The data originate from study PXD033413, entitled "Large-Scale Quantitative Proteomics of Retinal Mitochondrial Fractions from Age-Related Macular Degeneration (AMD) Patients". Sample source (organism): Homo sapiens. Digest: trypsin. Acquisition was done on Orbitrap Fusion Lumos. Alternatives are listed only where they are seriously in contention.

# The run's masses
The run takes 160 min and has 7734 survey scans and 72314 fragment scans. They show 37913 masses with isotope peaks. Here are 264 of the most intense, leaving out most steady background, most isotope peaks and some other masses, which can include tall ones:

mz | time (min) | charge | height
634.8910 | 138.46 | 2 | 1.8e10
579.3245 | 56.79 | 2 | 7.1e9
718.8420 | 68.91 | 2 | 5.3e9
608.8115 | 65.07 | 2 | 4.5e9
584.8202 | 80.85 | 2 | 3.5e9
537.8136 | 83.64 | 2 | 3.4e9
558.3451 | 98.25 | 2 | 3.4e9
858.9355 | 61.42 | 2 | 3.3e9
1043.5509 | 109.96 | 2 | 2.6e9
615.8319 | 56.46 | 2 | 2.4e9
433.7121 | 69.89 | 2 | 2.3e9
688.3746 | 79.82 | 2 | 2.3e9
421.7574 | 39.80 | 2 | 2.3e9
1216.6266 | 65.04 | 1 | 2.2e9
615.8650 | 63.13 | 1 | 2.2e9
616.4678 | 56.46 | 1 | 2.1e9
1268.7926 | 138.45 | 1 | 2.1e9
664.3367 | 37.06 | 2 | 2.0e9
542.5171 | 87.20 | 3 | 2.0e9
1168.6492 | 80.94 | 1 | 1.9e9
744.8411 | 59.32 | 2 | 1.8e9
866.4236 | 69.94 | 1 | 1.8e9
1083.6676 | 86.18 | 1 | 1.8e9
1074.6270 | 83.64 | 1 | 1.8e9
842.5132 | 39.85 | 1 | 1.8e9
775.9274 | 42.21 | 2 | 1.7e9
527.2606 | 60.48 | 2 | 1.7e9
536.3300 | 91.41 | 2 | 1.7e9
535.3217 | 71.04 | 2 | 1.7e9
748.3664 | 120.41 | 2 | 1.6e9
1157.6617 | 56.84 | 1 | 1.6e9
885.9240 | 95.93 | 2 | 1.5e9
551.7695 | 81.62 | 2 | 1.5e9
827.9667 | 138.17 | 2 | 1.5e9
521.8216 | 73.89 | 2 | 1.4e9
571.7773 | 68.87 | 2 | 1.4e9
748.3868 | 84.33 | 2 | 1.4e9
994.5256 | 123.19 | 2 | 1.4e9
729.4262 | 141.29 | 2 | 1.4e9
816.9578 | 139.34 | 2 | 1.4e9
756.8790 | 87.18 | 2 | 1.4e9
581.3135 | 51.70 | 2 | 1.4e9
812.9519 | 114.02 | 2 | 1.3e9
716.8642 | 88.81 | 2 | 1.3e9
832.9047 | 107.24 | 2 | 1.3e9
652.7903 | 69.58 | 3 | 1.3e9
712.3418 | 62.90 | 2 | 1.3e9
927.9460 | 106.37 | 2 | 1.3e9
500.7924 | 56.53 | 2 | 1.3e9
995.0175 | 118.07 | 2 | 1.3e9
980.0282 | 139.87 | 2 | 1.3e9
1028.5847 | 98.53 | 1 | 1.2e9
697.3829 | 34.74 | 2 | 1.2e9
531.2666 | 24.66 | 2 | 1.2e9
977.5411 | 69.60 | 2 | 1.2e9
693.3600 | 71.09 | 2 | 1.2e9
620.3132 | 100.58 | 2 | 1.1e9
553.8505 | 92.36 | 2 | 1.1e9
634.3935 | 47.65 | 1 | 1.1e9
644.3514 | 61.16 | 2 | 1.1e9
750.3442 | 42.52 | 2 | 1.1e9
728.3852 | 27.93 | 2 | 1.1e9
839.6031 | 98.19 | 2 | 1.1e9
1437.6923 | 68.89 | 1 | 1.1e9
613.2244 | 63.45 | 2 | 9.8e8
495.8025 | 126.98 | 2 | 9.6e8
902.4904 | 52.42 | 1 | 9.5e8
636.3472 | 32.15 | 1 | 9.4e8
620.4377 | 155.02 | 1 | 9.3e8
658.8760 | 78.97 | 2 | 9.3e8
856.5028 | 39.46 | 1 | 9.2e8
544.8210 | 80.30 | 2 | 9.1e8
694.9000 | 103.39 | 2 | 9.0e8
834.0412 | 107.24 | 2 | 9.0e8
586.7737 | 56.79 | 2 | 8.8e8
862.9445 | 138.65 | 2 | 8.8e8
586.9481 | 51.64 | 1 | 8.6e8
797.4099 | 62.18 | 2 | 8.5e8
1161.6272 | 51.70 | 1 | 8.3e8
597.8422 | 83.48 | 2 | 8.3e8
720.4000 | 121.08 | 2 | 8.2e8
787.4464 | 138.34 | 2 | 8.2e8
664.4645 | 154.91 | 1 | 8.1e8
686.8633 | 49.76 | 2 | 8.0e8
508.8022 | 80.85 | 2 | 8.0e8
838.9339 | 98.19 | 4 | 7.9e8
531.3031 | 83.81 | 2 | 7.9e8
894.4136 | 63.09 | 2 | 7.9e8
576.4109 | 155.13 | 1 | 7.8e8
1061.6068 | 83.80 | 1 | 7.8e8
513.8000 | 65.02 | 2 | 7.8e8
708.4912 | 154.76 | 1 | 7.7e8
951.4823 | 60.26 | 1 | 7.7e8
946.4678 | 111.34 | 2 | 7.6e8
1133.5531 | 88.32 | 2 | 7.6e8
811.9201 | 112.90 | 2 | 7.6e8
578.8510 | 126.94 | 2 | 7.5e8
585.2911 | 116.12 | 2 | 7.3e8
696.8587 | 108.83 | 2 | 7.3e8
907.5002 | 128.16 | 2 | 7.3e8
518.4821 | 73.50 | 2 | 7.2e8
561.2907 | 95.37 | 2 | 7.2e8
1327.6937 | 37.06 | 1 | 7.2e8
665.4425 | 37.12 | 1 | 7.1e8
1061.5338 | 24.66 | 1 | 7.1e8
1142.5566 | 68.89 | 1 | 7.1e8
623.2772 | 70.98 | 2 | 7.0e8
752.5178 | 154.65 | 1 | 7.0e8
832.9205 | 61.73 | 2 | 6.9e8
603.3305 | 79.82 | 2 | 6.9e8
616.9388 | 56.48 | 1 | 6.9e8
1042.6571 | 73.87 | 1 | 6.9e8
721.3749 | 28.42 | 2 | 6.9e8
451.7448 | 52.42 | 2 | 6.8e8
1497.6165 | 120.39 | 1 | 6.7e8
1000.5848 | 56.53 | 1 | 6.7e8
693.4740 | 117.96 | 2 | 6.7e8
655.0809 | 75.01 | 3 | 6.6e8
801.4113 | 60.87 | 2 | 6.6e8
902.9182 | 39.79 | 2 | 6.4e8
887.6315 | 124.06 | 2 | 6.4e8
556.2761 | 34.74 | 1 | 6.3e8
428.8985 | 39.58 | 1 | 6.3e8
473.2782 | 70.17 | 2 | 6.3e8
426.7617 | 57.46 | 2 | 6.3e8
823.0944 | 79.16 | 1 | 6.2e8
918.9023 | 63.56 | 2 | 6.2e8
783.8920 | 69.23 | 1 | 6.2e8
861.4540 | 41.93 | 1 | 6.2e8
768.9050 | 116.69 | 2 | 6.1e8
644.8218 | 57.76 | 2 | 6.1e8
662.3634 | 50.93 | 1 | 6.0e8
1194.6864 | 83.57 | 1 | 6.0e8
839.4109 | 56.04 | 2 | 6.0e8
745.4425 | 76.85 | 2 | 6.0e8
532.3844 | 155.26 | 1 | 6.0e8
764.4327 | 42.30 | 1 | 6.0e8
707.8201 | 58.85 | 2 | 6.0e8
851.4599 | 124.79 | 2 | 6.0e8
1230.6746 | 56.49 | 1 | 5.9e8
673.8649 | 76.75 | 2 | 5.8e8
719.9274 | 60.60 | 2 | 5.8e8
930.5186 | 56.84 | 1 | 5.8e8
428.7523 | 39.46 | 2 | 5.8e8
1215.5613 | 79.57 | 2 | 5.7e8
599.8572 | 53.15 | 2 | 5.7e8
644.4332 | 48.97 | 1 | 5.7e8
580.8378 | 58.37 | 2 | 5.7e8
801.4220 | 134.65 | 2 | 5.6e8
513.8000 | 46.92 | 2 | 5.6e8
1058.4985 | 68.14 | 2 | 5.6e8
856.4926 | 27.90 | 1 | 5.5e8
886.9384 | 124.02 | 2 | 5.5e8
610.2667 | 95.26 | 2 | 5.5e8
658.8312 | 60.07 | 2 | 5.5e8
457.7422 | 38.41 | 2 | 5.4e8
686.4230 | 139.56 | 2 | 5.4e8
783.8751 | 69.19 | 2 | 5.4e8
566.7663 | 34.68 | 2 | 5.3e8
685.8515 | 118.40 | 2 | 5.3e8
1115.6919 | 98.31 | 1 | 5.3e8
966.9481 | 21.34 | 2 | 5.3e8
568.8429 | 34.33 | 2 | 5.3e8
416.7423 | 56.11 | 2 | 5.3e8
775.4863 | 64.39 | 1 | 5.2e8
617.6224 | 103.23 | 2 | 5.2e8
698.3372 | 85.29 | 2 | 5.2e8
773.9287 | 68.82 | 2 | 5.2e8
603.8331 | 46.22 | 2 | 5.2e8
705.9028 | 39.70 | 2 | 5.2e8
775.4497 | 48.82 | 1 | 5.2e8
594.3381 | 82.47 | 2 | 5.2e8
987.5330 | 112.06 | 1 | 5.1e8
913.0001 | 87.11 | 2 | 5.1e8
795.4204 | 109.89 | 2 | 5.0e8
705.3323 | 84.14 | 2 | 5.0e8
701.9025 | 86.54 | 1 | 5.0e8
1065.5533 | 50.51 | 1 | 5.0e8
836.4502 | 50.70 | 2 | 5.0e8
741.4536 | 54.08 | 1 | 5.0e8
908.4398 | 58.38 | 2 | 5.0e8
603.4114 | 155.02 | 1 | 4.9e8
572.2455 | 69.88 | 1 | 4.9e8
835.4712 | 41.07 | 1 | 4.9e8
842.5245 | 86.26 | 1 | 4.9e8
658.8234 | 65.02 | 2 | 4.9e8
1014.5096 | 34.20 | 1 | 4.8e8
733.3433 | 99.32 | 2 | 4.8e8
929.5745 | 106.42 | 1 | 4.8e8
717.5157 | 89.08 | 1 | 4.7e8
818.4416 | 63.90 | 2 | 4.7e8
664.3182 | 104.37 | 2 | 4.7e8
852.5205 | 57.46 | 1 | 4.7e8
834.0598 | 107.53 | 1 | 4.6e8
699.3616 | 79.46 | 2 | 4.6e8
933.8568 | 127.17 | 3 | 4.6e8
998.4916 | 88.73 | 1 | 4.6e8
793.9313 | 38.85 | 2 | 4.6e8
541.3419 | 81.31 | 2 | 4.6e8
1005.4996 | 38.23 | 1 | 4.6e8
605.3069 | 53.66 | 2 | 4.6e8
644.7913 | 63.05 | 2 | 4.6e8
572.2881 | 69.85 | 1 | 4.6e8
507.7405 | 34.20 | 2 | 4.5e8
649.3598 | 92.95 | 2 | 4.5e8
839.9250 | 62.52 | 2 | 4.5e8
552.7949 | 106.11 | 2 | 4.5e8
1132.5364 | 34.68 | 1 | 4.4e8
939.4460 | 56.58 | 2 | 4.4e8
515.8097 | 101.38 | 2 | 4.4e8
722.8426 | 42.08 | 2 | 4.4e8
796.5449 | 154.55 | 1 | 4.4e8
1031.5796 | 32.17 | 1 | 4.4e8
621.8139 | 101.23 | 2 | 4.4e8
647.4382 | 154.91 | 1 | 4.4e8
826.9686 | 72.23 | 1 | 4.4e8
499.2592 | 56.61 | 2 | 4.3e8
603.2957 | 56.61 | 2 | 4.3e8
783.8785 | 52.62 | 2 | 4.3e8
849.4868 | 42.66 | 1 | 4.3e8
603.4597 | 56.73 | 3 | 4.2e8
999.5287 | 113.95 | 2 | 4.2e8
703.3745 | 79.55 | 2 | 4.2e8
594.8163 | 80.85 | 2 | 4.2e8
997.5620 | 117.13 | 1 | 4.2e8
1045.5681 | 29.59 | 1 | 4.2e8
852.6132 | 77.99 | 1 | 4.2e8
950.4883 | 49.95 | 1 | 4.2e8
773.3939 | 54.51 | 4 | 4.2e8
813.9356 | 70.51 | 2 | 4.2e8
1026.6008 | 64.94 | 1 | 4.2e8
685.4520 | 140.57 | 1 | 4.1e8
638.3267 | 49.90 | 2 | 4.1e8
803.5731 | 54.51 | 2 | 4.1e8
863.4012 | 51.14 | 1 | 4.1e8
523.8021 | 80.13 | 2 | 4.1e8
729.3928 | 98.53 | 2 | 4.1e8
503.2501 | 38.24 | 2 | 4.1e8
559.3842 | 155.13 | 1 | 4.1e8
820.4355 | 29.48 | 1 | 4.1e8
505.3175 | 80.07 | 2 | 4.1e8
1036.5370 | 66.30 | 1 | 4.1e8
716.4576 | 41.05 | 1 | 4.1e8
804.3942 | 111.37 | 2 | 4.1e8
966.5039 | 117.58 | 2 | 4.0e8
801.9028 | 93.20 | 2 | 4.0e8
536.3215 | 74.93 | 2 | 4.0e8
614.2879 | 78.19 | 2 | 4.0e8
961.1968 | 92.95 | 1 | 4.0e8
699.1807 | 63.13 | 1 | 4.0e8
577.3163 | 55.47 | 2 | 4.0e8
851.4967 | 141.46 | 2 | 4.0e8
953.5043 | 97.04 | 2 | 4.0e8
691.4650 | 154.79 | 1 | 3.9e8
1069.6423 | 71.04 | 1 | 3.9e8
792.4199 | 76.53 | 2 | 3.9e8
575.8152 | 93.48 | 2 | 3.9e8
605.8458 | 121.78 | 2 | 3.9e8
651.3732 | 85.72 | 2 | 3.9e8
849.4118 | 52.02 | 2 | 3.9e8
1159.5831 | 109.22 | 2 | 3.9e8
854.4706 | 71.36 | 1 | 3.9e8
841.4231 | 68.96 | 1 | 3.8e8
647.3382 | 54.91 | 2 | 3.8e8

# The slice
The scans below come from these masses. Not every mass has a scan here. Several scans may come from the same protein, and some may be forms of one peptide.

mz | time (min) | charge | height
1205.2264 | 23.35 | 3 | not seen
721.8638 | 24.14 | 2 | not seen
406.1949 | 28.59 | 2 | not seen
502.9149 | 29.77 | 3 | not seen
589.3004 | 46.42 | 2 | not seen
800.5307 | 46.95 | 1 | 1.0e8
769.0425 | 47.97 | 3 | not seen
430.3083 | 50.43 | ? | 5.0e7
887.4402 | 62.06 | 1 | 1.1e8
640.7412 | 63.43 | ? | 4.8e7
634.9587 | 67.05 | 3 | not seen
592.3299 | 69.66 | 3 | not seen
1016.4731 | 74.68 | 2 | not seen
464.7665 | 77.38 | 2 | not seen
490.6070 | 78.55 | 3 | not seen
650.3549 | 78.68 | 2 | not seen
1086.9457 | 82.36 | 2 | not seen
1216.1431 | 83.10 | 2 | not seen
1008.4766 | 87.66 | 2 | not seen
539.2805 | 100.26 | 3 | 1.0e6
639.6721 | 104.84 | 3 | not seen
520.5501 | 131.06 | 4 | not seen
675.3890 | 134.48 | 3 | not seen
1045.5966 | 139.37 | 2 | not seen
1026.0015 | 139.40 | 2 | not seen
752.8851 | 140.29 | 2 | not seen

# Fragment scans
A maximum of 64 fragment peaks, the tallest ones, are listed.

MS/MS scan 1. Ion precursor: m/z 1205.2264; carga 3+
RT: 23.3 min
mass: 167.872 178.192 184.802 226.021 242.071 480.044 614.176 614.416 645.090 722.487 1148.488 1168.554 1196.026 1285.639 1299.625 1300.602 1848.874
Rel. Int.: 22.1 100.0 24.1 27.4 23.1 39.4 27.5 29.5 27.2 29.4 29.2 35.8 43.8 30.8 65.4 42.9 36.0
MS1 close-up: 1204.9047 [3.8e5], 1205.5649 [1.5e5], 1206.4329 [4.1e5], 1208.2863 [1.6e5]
Suggested sequence: no reliable match

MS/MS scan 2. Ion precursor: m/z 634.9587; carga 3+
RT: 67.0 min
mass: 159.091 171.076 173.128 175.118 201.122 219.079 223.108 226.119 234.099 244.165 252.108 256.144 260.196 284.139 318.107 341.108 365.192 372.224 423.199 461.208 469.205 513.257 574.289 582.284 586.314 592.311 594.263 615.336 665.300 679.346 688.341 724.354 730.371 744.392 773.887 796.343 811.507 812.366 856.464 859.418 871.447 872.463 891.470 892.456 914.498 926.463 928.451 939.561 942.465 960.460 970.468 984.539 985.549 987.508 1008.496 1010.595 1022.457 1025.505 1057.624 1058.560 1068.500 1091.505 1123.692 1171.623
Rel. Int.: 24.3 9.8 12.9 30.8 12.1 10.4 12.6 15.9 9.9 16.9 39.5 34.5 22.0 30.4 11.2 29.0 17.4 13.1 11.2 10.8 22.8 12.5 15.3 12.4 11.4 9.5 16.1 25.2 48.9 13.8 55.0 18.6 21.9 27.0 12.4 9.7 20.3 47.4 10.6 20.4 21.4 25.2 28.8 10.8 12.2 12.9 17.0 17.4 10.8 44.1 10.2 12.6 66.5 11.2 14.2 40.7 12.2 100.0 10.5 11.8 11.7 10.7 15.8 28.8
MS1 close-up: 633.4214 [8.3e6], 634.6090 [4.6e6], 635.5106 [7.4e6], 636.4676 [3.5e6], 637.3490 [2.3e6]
Suggested sequence: GGHINDAFMTEDERLTP
Certainty: 0.99
Lower-ranked matches: -
Source protein: Collectrin (CLTRN, Q9HBJ8)
Identified fragments: 234.099 = b3-H2O; 252.108 = b3; 365.192 = b4; 594.263 = b6; 615.336 = y5; 665.300 = b7; 730.371 = y6; 812.366 = b8; 859.418 = y7; 960.460 = y8; 1091.505 = y9

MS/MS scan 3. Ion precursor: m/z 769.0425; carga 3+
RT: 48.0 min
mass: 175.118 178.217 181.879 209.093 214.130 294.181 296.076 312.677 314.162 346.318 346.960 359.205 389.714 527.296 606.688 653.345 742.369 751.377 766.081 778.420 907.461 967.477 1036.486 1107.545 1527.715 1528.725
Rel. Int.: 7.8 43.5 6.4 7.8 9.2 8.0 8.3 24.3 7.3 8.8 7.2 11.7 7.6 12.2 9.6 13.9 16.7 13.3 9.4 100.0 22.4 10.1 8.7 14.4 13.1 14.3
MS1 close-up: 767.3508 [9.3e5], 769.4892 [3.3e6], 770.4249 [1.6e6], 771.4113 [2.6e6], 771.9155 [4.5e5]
Suggested sequence: GRPGLC[Carbamidomethyl]TPQC[Carbamidomethyl]ASLEPGPPAPSR
Certainty: 0.90
Lower-ranked matches: -
Source protein: Peroxisomal leader peptide-processing protease (TYSND1, Q2T9J0)
Identified fragments: 175.118 = y1; 214.130 = b2; 312.677 = y6++; 359.205 = y3; 389.714 = y8++; 527.296 = y5; 742.369 = b7; 778.420 = y8; 907.461 = y9; 967.477 = b9; 1527.715 = b14; 1528.725 = b14 isotope

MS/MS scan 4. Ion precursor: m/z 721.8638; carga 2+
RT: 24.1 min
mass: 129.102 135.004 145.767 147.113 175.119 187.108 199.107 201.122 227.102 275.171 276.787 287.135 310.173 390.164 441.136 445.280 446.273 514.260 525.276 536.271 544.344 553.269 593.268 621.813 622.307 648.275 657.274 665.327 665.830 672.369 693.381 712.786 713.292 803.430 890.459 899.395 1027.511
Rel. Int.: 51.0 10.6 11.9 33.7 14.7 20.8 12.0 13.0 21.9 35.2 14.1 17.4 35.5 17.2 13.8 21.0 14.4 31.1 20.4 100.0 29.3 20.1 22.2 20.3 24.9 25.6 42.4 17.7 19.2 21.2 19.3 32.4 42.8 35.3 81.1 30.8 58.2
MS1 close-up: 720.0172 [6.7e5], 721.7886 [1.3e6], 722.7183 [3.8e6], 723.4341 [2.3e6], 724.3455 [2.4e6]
Suggested sequence: LSSQHSSGDVGLGAK
Certainty: 0.99
Lower-ranked matches: -
Source protein: Protein Aster-C (GRAMD1C, Q8IYS0)
Identified fragments: 129.102 = y1-H2O; 147.113 = y1; 201.122 = b2; 275.171 = y3; 445.280 = y5; 514.260 = y11++; 525.276 = a5; 544.344 = y6; 553.269 = b5; 621.813 = y13++; 665.327 = y14++; 665.830 = y14++ isotope; 803.430 = y9; 890.459 = y10; 899.395 = b9; 1027.511 = y11

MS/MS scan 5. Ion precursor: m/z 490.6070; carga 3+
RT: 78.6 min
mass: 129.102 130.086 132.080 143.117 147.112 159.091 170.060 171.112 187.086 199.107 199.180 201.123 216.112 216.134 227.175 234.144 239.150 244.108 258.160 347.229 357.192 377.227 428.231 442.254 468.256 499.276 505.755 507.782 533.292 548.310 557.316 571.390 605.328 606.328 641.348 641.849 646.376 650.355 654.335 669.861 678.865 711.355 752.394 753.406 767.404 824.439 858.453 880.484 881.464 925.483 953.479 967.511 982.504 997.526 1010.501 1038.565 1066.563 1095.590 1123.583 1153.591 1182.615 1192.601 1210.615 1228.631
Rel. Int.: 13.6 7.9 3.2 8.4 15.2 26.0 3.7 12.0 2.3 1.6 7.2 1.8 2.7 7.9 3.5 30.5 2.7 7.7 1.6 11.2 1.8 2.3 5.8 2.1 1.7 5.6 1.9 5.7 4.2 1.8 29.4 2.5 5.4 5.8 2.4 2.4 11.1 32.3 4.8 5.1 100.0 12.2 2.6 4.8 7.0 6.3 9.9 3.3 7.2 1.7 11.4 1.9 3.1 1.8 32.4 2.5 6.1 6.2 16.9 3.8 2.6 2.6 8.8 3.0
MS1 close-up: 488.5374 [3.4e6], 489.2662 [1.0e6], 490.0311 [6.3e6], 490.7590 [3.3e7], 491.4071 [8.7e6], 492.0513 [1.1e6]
Suggested sequence: LGWVRPDLGELSK
Certainty: 0.99
Lower-ranked matches: -
Source protein: NADH dehydrogenase [ubiquinone] 1 alpha subcomplex subunit 8 (NDUFA8, P51970)
Identified fragments: 129.102 = y1-H2O; 130.086 = y1-NH3; 143.117 = a2; 147.112 = y1; 159.091 = Imm-W; 171.112 = b2; 201.123 = int. LS; 216.112 = int. GW-CO; 216.134 = y2-H2O; 234.144 = y2; 244.108 = int. GW; 347.229 = y3; 357.192 = b3; 442.254 = int. WVR; 468.256 = int. VRPD; 499.276 = int. GWVR; 507.782 = y9++; 533.292 = y5; 548.310 = y10-H2O++; 557.316 = y10++; 641.348 = y11-H2O++; 641.849 = y11-H2O++ isotope; 646.376 = y6; 650.355 = y11++; 669.861 = y12-H2O++; 678.865 = y12++; 824.439 = b7; 858.453 = y8; 997.526 = y9-NH3; 1095.590 = a10; 1123.583 = b10

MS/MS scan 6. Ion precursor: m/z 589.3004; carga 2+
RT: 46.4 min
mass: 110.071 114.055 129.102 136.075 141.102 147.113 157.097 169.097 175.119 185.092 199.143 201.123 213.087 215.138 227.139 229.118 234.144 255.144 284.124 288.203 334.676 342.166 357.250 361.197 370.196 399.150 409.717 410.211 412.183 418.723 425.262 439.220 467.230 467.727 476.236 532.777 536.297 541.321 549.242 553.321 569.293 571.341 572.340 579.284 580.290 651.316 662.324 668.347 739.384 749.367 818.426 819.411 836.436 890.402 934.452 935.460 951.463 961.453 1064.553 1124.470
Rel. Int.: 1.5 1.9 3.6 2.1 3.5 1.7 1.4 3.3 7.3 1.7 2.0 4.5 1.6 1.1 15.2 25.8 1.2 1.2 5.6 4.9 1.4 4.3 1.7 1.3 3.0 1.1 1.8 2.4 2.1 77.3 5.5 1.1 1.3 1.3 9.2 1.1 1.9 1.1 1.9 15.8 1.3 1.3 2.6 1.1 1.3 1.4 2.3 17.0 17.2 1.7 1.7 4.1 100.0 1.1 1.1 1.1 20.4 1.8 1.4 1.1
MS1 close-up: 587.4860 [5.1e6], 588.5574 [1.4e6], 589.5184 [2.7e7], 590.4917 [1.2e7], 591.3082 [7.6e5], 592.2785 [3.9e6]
Suggested sequence: [Acetyl]-ALDPADQHLR
Certainty: 0.99
Lower-ranked matches: -
Source protein: COX assembly mitochondrial protein homolog (CMC1, Q7Z7K0)
Identified fragments: 110.071 = Imm-H; 114.055 = b1; 141.102 = int. PA-CO; 169.097 = int. PA; 175.119 = y1; 185.092 = int. DP-CO; 199.143 = a2; 201.123 = int. LD-CO; 213.087 = int. DP; 227.139 = b2; 229.118 = int. LD; 284.124 = int. DPA; 288.203 = y2; 334.676 = y5++; 342.166 = b3; 370.196 = y6++; 399.150 = int. DPAD; 409.717 = y7-H2O++; 410.211 = y7-NH3++; 412.183 = int. PADQ; 418.723 = y7++; 425.262 = y3; 439.220 = b4; 467.230 = y8-H2O++; 467.727 = y8-NH3++; 476.236 = y8++; 532.777 = y9++; 536.297 = y4-NH3; 549.242 = int. PADQH; 553.321 = y4; 580.290 = precursor-H2O++; 651.316 = y5-NH3; 662.324 = int. PADQHL; 668.347 = y5; 739.384 = y6; 818.426 = y7-H2O; 819.411 = y7-NH3; 836.436 = y7; 890.402 = b8; 951.463 = y8; 1064.553 = y9

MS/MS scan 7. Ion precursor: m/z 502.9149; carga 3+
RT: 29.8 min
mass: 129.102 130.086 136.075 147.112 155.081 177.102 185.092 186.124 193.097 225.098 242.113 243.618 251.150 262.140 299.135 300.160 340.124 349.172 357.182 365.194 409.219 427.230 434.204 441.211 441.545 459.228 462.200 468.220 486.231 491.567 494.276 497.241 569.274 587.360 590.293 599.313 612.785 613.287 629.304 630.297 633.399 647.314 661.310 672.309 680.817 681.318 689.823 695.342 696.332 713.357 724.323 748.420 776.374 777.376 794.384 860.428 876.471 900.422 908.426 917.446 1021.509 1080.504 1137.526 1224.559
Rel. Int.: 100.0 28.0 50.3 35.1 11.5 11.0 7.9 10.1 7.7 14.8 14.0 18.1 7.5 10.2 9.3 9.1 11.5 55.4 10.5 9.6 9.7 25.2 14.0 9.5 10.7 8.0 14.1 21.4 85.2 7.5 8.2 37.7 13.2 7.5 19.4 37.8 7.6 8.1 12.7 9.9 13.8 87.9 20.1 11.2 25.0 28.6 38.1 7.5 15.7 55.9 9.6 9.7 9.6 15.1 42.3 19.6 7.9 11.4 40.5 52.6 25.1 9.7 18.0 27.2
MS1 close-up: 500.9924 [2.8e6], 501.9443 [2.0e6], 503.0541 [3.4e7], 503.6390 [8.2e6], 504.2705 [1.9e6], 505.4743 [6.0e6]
Suggested sequence: KGPSGYGFNLHSDK
Certainty: 0.99
Lower-ranked matches: -
Source protein: Na(+)/H(+) exchange regulatory cofactor NHE-RF1 (NHERF1, O14745)
Identified fragments: 129.102 = y1-H2O; 130.086 = y1-NH3; 136.075 = Imm-Y; 147.112 = y1; 155.081 = int. GP; 185.092 = int. PS; 186.124 = b2; 225.098 = int. HS; 242.113 = int. GPS; 243.618 = y4++; 251.150 = int. LH; 262.140 = y2; 299.135 = int. GPSG; 300.160 = y5++; 340.124 = int. HSD; 349.172 = y3; 357.182 = y6++; 365.194 = int. NLH; 409.219 = b5-H2O; 427.230 = b5; 441.211 = y12+++; 441.545 = y12+++ isotope; 459.228 = y8++; 462.200 = int. PSGYG; 468.220 = y4-H2O; 486.231 = y4; 497.241 = precursor-NH3+++; 569.274 = y10++; 590.293 = b6; 599.313 = y5; 612.785 = y11++; 613.287 = y11++ isotope; 629.304 = b7-H2O; 647.314 = b7; 661.310 = y12++; 672.309 = b13-NH3++; 680.817 = b13++; 681.318 = b13++ isotope; 689.823 = y13++; 695.342 = y6-H2O; 696.332 = y6-NH3; 713.357 = y6; 776.374 = b8-H2O; 794.384 = b8; 860.428 = y7; 900.422 = y8-NH3; 908.426 = b9; 917.446 = y8; 1021.509 = b10; 1080.504 = y9; 1137.526 = y10; 1224.559 = y11

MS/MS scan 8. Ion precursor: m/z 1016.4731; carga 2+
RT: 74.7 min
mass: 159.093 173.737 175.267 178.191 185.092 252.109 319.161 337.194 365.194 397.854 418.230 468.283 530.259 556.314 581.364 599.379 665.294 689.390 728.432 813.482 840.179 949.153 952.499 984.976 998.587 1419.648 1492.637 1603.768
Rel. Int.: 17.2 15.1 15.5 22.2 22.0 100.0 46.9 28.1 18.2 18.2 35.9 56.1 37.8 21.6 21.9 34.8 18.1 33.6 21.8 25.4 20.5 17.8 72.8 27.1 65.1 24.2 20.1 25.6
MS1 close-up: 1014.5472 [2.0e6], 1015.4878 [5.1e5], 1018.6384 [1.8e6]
Compared with scan 2, this peptide measures about 129.08 Da heavier. The peaks in common include that scan's b3, b4 and b7.
Suggested sequence: GGHINDAFM[Oxidation]TEDERLTPL
Certainty: 0.90
Lower-ranked matches: -
Source protein: Collectrin (CLTRN, Q9HBJ8)
Identified fragments: 252.109 = b3; 365.194 = b4; 599.379 = y5; 665.294 = b7; 728.432 = y6; 1603.768 = y14-CH4SO

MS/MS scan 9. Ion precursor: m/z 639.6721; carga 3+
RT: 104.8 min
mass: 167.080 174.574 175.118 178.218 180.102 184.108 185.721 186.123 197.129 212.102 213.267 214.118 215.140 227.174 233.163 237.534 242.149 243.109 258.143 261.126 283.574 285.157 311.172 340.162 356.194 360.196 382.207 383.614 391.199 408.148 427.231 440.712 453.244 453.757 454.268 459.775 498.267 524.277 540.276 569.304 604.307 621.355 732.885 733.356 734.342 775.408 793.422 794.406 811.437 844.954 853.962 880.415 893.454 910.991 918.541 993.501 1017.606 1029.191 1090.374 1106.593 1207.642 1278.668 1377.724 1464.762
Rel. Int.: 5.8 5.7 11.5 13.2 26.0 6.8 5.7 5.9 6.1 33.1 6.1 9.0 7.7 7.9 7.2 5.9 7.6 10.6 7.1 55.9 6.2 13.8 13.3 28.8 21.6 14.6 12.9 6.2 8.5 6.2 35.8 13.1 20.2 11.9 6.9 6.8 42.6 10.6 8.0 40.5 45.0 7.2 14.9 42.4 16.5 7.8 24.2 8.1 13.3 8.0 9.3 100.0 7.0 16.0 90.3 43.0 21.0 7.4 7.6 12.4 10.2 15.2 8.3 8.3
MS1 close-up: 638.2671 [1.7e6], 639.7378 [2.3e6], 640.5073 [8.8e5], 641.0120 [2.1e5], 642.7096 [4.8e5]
Suggested sequence: PNQLSVATLLFEGDREK
Certainty: 0.99
Lower-ranked matches: -
Source protein: Alkyldihydroxyacetonephosphate synthase, peroxisomal (AGPS, O00116)
Identified fragments: 184.108 = a2; 197.129 = int. TL-H2O; 212.102 = b2; 215.140 = int. TL; 227.174 = int. LL; 242.149 = int. QL; 243.109 = int. NQ; 258.143 = y2-H2O; 340.162 = b3; 356.194 = int. NQL; 440.712 = y7++; 453.244 = b4; 540.276 = b5; 569.304 = y15+++; 604.307 = y5; 732.885 = y13++; 733.356 = y6; 793.422 = b8-H2O; 794.406 = b8-NH3; 811.437 = b8; 844.954 = y15-NH3++; 880.415 = y7; 993.501 = y8; 1106.593 = y9; 1207.642 = y10; 1278.668 = y11; 1377.724 = y12; 1464.762 = y13

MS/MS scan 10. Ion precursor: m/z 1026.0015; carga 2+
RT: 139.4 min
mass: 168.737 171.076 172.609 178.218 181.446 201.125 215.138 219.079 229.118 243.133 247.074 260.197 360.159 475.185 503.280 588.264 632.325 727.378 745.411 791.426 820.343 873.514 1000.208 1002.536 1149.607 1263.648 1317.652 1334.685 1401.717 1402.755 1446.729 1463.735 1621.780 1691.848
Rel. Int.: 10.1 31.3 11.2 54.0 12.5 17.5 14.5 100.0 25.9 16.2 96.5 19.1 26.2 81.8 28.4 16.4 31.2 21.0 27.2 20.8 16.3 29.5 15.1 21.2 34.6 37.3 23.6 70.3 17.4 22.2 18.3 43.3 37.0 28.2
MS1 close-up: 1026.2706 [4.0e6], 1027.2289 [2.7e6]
Suggested sequence: DMIDLEANFEKIENELK
Certainty: 0.99
Lower-ranked matches: -
Source protein: V-type proton ATPase 116 kDa subunit a 1 (ATP6V0A1, Q93050)
Identified fragments: 201.125 = int. ID-CO; 215.138 = int. LE-CO; 219.079 = a2; 229.118 = int. ID; 243.133 = int. LE; 247.074 = b2; 260.197 = y2; 360.159 = b3; 475.185 = b4; 503.280 = y4; 588.264 = b5; 632.325 = y5; 745.411 = y6; 873.514 = y7; 1002.536 = y8; 1149.607 = y9; 1263.648 = y10; 1317.652 = y11-NH3; 1334.685 = y11; 1446.729 = y12-NH3; 1463.735 = y12; 1691.848 = y14

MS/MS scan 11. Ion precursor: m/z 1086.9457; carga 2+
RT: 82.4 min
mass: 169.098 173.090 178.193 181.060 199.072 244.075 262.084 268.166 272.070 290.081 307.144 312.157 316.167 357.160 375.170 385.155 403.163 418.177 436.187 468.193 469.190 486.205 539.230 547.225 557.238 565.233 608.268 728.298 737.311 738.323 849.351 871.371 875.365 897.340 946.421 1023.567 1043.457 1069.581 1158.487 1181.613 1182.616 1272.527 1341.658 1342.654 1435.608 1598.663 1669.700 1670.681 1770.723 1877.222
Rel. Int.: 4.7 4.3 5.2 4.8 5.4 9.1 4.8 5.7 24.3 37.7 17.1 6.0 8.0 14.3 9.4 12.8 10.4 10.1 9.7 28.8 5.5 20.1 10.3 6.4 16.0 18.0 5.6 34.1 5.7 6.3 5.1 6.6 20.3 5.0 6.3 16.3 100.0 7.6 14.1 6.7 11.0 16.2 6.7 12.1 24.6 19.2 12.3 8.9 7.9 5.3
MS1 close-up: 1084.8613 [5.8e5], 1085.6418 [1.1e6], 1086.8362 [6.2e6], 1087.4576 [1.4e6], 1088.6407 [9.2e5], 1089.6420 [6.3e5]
Suggested sequence: EC[Carbamidomethyl]LTAYYNDPAFYEEC[Carbamidomethyl]K
Certainty: 0.99
Lower-ranked matches: -
Source protein: COX assembly mitochondrial protein homolog (CMC1, Q7Z7K0)
Identified fragments: 169.098 = int. PA; 262.084 = a2; 272.070 = b2-H2O; 290.081 = b2; 307.144 = y2; 316.167 = int. PAF; 375.170 = a3; 385.155 = b3-H2O; 403.163 = b3; 418.177 = y3-H2O; 436.187 = y3; 486.205 = b4-H2O; 547.225 = y4-H2O; 557.238 = b5-H2O; 565.233 = y4; 728.298 = y5; 738.323 = b6; 875.365 = y6; 946.421 = y7; 1043.457 = y8; 1158.487 = y9; 1272.527 = y10; 1435.608 = y11; 1598.663 = y12; 1669.700 = y13; 1770.723 = y14

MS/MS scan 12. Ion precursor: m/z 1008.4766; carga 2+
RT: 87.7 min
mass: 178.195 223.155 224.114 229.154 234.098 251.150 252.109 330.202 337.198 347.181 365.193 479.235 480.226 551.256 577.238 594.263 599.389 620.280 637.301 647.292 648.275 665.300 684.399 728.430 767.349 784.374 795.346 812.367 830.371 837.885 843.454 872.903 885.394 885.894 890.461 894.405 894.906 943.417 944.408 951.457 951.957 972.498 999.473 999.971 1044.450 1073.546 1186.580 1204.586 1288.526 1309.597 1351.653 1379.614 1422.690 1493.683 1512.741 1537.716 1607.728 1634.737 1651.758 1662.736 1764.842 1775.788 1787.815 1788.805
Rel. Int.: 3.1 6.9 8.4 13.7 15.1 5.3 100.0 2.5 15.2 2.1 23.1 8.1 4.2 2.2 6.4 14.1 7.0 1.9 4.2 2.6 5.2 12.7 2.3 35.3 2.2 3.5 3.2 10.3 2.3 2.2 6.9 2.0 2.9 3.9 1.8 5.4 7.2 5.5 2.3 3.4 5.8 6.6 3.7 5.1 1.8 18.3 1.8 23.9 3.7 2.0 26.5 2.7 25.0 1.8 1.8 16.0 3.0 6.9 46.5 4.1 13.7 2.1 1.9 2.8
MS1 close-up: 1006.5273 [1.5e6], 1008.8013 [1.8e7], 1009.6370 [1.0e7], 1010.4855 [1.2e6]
Against scan 8, this peptide measures about 15.99 Da lighter. Shared peaks include that scan's b3, b4, b7, y5 and y6.
Suggested sequence: GGHINDAFMTEDERLTPL
Certainty: 0.99
Lower-ranked matches: -
Source protein: Collectrin (CLTRN, Q9HBJ8)
Identified fragments: 223.155 = int. HI-CO; 224.114 = a3; 229.154 = y2; 234.098 = b3-H2O; 251.150 = int. HI; 252.109 = b3; 330.202 = y3; 337.198 = a4; 347.181 = b4-H2O; 365.193 = b4; 479.235 = b5; 577.238 = b6-NH3; 594.263 = b6; 599.389 = y5; 637.301 = a7; 647.292 = b7-H2O; 648.275 = b7-NH3; 665.300 = b7; 728.430 = y6; 784.374 = a8; 795.346 = b8-NH3; 812.367 = b8; 843.454 = y7; 885.394 = b16-H2O++; 885.894 = b16-NH3++; 894.405 = b16++; 894.906 = b16++ isotope; 943.417 = b9; 951.457 = y16++; 951.957 = y16++ isotope; 972.498 = y8; 999.473 = precursor-H2O++; 999.971 = precursor-NH3++; 1044.450 = b10; 1073.546 = y9; 1186.580 = y10-H2O; 1204.586 = y10; 1288.526 = b12; 1351.653 = y11; 1422.690 = y12; 1537.716 = y13; 1634.737 = y14-NH3; 1651.758 = y14; 1764.842 = y15; 1787.815 = b16; 1788.805 = b16 isotope

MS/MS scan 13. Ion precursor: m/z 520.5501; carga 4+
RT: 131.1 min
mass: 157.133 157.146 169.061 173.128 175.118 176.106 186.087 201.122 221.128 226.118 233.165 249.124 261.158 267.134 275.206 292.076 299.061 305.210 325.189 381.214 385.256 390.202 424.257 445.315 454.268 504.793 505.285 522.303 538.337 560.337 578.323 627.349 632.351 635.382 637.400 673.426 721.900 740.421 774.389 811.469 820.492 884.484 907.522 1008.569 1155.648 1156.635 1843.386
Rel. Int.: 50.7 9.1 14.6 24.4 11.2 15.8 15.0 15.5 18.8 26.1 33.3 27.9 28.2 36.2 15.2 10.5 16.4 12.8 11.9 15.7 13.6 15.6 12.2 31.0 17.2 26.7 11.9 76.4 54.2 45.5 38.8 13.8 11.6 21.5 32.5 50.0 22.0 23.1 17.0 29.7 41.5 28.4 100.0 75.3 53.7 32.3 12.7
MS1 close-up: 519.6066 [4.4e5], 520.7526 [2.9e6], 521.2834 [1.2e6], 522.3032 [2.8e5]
Suggested sequence: ALKPQVSSIFTSFLDGLKK
Certainty: 0.99
Lower-ranked matches: -
Source protein: Alkyldihydroxyacetonephosphate synthase, peroxisomal (AGPS, O00116)
Identified fragments: 157.133 = a2; 173.128 = int. SI-CO; 201.122 = int. SI; 221.128 = int. FT-CO; 226.118 = int. PQ; 249.124 = int. FT; 261.158 = b5-NH3++; 275.206 = y2; 325.189 = int. PQV; 445.315 = y4; 454.268 = y8++; 504.793 = y9++; 538.337 = b5; 560.337 = y5; 578.323 = y10++; 632.351 = y17+++; 637.400 = b6; 673.426 = y6; 721.900 = y13++; 811.469 = b8; 820.492 = y7; 907.522 = y8; 1008.569 = y9; 1155.648 = y10

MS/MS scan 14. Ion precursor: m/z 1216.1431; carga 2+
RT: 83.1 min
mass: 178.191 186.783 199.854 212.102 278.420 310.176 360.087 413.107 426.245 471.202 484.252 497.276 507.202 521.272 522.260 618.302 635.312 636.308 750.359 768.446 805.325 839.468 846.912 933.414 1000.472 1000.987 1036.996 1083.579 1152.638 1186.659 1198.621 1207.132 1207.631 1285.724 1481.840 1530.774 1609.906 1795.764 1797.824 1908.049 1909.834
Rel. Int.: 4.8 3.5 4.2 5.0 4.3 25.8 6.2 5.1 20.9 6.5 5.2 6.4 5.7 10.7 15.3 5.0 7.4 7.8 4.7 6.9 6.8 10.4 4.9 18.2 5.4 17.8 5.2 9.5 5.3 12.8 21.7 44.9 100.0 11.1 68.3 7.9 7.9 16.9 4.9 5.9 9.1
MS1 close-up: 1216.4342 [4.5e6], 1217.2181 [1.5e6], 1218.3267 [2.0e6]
Suggested sequence: QHNSGPNSKPVVSFIAGLTAPPGR
Certainty: 0.90
Lower-ranked matches: -
Source protein: Succinate--CoA ligase [ADP/GDP-forming] subunit alpha, mitochondrial (SUCLG1, P53597)
Identified fragments: 212.102 = int. PN; 426.245 = y4; 497.276 = y5; 507.202 = b5-NH3; 768.446 = y8; 805.325 = b8-NH3; 839.468 = y9; 933.414 = b9-NH3; 1083.579 = y22++; 1186.659 = y12; 1207.132 = precursor-H2O++; 1207.631 = precursor-NH3++; 1285.724 = y13; 1481.840 = y15; 1908.049 = y19

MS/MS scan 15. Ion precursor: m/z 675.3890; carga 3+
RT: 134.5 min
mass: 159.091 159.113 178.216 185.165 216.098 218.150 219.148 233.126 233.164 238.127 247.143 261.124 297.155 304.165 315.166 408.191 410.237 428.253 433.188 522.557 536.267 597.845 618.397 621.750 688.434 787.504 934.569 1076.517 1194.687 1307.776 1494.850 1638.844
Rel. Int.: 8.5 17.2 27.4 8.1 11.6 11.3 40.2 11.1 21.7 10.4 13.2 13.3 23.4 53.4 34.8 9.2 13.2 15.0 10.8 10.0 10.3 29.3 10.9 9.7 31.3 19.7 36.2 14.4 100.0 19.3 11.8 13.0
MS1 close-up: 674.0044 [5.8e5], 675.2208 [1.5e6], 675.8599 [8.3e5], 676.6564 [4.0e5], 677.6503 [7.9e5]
Suggested sequence: GVFVQSVLPYFVATK[Carbamidomethyl]LAK
Certainty: 0.35
Lower-ranked matches: -
Source protein: Very-long-chain 3-oxoacyl-CoA reductase (HSD17B12, Q53GQ0), if the peptide is right
Identified fragments: 216.098 = int. QS; 218.150 = y2; 219.148 = int. VF-CO; 233.126 = int. PY-CO; 247.143 = int. VF; 261.124 = int. PY; 297.155 = int. VQS-H2O; 304.165 = b3; 315.166 = int. VQS; 408.191 = int. PYF; 428.253 = int. QSVL; 597.845 = y10++; 688.434 = y6; 787.504 = y7; 934.569 = y8; 1194.687 = y10; 1307.776 = y11

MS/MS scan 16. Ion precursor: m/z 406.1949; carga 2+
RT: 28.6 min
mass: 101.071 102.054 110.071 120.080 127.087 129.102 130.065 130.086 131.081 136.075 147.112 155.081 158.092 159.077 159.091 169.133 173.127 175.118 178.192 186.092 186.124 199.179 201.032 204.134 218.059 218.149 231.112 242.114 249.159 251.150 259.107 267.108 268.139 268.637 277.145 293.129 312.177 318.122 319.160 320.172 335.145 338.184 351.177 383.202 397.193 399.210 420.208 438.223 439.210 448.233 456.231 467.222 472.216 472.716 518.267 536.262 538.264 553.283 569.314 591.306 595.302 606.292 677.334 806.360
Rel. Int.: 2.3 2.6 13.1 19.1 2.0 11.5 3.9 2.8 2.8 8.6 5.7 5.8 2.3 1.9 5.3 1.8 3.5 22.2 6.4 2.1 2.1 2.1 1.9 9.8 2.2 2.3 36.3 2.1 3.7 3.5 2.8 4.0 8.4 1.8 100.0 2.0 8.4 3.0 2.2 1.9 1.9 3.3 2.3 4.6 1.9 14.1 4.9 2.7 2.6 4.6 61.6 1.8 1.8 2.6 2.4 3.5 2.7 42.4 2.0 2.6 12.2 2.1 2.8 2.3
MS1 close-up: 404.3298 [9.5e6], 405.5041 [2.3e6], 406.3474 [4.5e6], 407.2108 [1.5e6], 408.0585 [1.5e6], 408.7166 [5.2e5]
Suggested sequence: [Gln->pyro-Glu]-QFPGSHR
Certainty: 0.99
Lower-ranked matches: -
Source protein: ER membrane protein complex subunit 2 (EMC2, Q15006)
Identified fragments: 101.071 = Imm-Q; 110.071 = Imm-H; 120.080 = Imm-F; 127.087 = int. PG-CO; 155.081 = int. PG; 158.092 = y1-NH3; 175.118 = y1; 231.112 = a2; 242.114 = int. PGS; 259.107 = b2; 268.139 = y5-H2O++; 277.145 = y5++; 312.177 = y2; 397.193 = precursor-H2O++; 399.210 = y3; 438.223 = y4-H2O; 456.231 = y4; 536.262 = y5-NH3; 553.283 = y5

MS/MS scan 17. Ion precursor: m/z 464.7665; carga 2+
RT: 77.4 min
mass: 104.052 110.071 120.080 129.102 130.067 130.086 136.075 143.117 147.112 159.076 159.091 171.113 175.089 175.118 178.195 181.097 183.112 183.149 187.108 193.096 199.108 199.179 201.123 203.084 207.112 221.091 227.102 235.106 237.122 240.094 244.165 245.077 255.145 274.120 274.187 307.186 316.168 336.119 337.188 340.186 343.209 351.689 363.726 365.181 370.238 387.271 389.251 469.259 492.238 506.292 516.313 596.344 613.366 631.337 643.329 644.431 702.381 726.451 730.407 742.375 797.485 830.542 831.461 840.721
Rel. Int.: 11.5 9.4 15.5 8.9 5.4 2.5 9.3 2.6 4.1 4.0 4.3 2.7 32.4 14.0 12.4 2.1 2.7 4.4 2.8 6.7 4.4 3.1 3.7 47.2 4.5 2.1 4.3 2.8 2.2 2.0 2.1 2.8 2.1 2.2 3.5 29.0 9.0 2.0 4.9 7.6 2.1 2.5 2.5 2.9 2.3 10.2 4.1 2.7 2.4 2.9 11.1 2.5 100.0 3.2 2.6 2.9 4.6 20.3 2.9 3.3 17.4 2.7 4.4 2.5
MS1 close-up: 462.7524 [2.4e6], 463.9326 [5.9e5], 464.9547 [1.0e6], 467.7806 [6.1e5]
Suggested sequence: MALPELVR
Certainty: 0.99
Lower-ranked matches: -
Source protein: Ubiquitin carboxyl-terminal hydrolase 5 (USP5, P45974)
Identified fragments: 104.052 = Imm-M; 175.089 = a2; 175.118 = y1; 199.108 = int. PE-CO; 203.084 = b2; 227.102 = int. PE; 274.187 = y2; 307.186 = y5++; 316.168 = b3; 340.186 = int. LPE; 363.726 = y6++; 387.271 = y3; 516.313 = y4; 596.344 = y5-NH3; 613.366 = y5; 726.451 = y6; 797.485 = y7

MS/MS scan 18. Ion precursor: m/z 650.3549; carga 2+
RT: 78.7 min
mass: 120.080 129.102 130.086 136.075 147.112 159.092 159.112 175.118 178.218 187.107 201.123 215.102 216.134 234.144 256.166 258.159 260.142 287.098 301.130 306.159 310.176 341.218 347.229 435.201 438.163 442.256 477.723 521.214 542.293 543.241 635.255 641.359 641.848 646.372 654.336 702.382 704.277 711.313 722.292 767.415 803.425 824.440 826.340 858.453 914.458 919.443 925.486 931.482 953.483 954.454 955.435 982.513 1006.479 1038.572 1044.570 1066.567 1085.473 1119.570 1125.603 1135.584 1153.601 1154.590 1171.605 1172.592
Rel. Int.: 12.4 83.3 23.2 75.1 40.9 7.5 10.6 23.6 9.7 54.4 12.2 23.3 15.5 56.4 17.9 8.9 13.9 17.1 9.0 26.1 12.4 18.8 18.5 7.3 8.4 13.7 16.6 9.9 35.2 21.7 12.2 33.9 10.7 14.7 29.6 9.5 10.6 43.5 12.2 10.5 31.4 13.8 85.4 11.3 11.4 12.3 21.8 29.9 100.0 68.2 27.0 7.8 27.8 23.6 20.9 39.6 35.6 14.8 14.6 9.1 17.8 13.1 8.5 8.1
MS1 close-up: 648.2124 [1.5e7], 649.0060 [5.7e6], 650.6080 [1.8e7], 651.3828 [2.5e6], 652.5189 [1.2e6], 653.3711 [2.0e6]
Relative to scan 5, this peptide measures about 170.10 Da lighter. Shared peaks include that scan's y1, y2, y3, y6 and y8. Moved by the same mass: scan 5's b7 to 654.336 (b5 here), b10 to 953.483 (b8 here).
Suggested sequence: WVRPDLGELSK
Certainty: 0.99
Lower-ranked matches: -
Source protein: NADH dehydrogenase [ubiquinone] 1 alpha subcomplex subunit 8 (NDUFA8, P51970)
Identified fragments: 129.102 = y1-H2O; 130.086 = y1-NH3; 147.112 = y1; 159.092 = Imm-W; 216.134 = y2-H2O; 234.144 = y2; 258.159 = a2; 347.229 = y3; 442.256 = b3; 641.848 = precursor-NH3++; 646.372 = y6; 654.336 = b5; 767.415 = b6; 824.440 = b7; 858.453 = y8; 925.486 = a8; 953.483 = b8; 1038.572 = a9; 1066.567 = b9; 1125.603 = a10; 1135.584 = b10-H2O; 1153.601 = b10

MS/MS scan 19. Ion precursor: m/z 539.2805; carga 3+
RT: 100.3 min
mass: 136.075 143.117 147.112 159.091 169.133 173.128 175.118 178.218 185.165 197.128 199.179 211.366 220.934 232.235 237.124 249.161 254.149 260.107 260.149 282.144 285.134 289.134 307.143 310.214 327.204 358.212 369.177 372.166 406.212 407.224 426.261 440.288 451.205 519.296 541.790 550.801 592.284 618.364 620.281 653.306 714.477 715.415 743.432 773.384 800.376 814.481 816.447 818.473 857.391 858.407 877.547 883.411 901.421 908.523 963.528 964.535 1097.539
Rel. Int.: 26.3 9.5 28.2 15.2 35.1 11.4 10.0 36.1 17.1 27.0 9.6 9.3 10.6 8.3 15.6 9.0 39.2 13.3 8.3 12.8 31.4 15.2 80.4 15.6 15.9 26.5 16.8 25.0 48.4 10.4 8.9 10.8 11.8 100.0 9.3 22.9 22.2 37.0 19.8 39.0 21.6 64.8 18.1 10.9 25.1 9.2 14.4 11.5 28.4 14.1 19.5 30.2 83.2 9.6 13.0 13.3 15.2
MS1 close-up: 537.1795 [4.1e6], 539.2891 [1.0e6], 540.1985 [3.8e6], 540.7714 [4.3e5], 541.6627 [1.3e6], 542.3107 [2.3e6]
Suggested sequence: [Glu->pyro-Glu]-EGISFHFTPVLVC[Carbamidomethyl]K
Certainty: 0.70
Lower-ranked matches: -
Source protein: ADP-dependent glucokinase (ADPGK, Q9BRR6), if the peptide is right
Identified fragments: 147.112 = y1; 169.133 = int. PV-CO; 197.128 = int. PV; 254.149 = a3; 260.107 = int. VC[Carbamidomethyl]; 260.149 = y4++; 282.144 = b3; 285.134 = int. FH; 289.134 = y2-H2O; 307.143 = y2; 310.214 = int. PVL; 358.212 = y6++; 369.177 = b4; 372.166 = int. SFH; 406.212 = y3; 519.296 = y4; 541.790 = y9-H2O++; 550.801 = y9++; 618.364 = y5; 653.306 = b6; 715.415 = y6; 800.376 = b7; 883.411 = b8-H2O; 901.421 = b8; 963.528 = y8; 964.535 = y8 isotope; 1097.539 = b10

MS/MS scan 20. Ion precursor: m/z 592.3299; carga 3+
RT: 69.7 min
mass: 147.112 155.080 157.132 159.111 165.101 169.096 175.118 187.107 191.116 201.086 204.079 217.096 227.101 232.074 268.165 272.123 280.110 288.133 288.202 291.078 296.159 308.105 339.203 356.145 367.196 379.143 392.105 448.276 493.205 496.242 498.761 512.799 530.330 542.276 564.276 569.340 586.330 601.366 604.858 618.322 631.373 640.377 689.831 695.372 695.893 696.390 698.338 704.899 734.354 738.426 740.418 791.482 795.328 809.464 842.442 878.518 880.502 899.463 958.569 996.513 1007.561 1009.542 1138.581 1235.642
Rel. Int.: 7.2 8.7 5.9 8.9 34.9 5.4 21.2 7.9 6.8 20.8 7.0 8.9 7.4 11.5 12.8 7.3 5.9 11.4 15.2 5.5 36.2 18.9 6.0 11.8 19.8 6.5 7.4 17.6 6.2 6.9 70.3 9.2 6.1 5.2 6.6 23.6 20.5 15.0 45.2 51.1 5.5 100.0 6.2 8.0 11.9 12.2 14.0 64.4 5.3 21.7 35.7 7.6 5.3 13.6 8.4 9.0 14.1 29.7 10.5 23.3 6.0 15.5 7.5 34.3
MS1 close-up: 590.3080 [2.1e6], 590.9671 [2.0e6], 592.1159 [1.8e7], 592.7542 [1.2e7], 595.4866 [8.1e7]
Suggested sequence: no peptide assigned

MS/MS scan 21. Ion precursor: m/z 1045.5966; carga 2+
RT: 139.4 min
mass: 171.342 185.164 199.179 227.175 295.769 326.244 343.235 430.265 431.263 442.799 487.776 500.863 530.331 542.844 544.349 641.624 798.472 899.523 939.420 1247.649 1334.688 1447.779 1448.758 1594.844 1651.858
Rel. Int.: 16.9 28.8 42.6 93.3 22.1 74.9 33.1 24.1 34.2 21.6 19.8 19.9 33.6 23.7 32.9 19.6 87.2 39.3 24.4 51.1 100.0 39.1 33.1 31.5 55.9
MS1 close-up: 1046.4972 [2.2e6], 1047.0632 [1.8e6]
Suggested sequence: LIVIGFISGYQTPTGLSPVK
Certainty: 0.99
Lower-ranked matches: -
Source protein: Prostaglandin reductase 3 (PTGR3, Q8N4Q0)
Identified fragments: 199.179 = a2; 227.175 = b2; 326.244 = b3; 343.235 = y3; 430.265 = y4; 431.263 = int. IGFI; 798.472 = y8; 899.523 = y9; 1247.649 = y12; 1334.688 = y13; 1447.779 = y14; 1594.844 = y15; 1651.858 = y16

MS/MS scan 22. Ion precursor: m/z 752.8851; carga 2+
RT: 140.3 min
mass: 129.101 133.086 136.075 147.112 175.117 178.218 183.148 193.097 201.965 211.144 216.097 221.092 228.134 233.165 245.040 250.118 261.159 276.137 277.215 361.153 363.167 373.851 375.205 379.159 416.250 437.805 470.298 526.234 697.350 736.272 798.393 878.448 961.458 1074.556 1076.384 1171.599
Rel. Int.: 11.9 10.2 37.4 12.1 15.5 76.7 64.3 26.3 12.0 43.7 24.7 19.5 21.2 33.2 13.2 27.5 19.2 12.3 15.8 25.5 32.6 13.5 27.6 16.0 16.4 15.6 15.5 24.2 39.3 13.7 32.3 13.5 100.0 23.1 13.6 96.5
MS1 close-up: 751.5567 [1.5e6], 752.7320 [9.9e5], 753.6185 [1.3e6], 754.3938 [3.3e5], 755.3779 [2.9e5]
Suggested sequence: GYIPIYTPFFMR
Certainty: 0.99
Lower-ranked matches: -
Source protein: Serine--tRNA ligase, cytoplasmic (SARS1, P49591)
Identified fragments: 136.075 = Imm-Y; 175.117 = y1; 193.097 = a2; 221.092 = b2; 697.350 = y5; 798.393 = y6; 961.458 = y7; 1074.556 = y8; 1171.599 = y9

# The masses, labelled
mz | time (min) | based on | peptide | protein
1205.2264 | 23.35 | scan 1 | unassigned | -
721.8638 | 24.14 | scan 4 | LSSQHSSGDVGLGAK | GRAMD1C
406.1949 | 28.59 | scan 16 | [Gln->pyro-Glu]-QFPGSHR | EMC2
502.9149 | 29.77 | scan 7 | KGPSGYGFNLHSDK | NHERF1
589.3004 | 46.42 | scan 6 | [Acetyl]-ALDPADQHLR | CMC1
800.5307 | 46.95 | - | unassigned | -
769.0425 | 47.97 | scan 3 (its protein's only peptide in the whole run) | GRPGLC[Carbamidomethyl]TPQC[Carbamidomethyl]ASLEPGPPAPSR | TYSND1 (rests on one peptide)
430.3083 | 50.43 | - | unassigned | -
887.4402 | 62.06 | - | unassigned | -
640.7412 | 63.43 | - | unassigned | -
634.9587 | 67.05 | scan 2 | GGHINDAFMTEDERLTP | CLTRN
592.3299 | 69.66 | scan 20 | unassigned | -
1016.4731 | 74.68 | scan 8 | GGHINDAFM[Oxidation]TEDERLTPL | CLTRN
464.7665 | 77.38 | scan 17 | MALPELVR | USP5
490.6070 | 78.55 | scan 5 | LGWVRPDLGELSK | NDUFA8
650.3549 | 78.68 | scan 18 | WVRPDLGELSK | NDUFA8
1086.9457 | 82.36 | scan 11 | EC[Carbamidomethyl]LTAYYNDPAFYEEC[Carbamidomethyl]K | CMC1
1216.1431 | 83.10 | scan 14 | QHNSGPNSKPVVSFIAGLTAPPGR | SUCLG1
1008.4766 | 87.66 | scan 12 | GGHINDAFMTEDERLTPL | CLTRN
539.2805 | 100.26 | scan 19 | [Glu->pyro-Glu]-EGISFHFTPVLVC[Carbamidomethyl]K (uncertain) | ADPGK, if the peptide is right
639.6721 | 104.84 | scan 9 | PNQLSVATLLFEGDREK | AGPS
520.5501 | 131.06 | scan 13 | ALKPQVSSIFTSFLDGLKK | AGPS
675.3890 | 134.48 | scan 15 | GVFVQSVLPYFVATK[Carbamidomethyl]LAK (only a guess) | HSD17B12, if the peptide is right
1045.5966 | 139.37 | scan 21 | LIVIGFISGYQTPTGLSPVK | PTGR3
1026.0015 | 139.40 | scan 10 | DMIDLEANFEKIENELK | ATP6V0A1
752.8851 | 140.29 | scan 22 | GYIPIYTPFFMR | SARS1

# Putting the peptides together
- Scans 2, 8 and 12: 2 peptides of Collectrin (CLTRN, Q9HBJ8). These scans cover residues 205-222 of its 222 residues.
- Scans 5 and 18: 2 peptides of NADH dehydrogenase [ubiquinone] 1 alpha subcomplex subunit 8 (NDUFA8, P51970). These scans cover residues 115-127 of its 172 residues.
- Scans 6 and 11: 2 peptides of COX assembly mitochondrial protein homolog (CMC1, Q7Z7K0). These scans cover residues 2-11 and 62-78 of its 106 residues.
- Scans 9 and 13: 2 peptides of Alkyldihydroxyacetonephosphate synthase, peroxisomal (AGPS, O00116). These scans cover residues 431-449 and 460-476 of its 658 residues.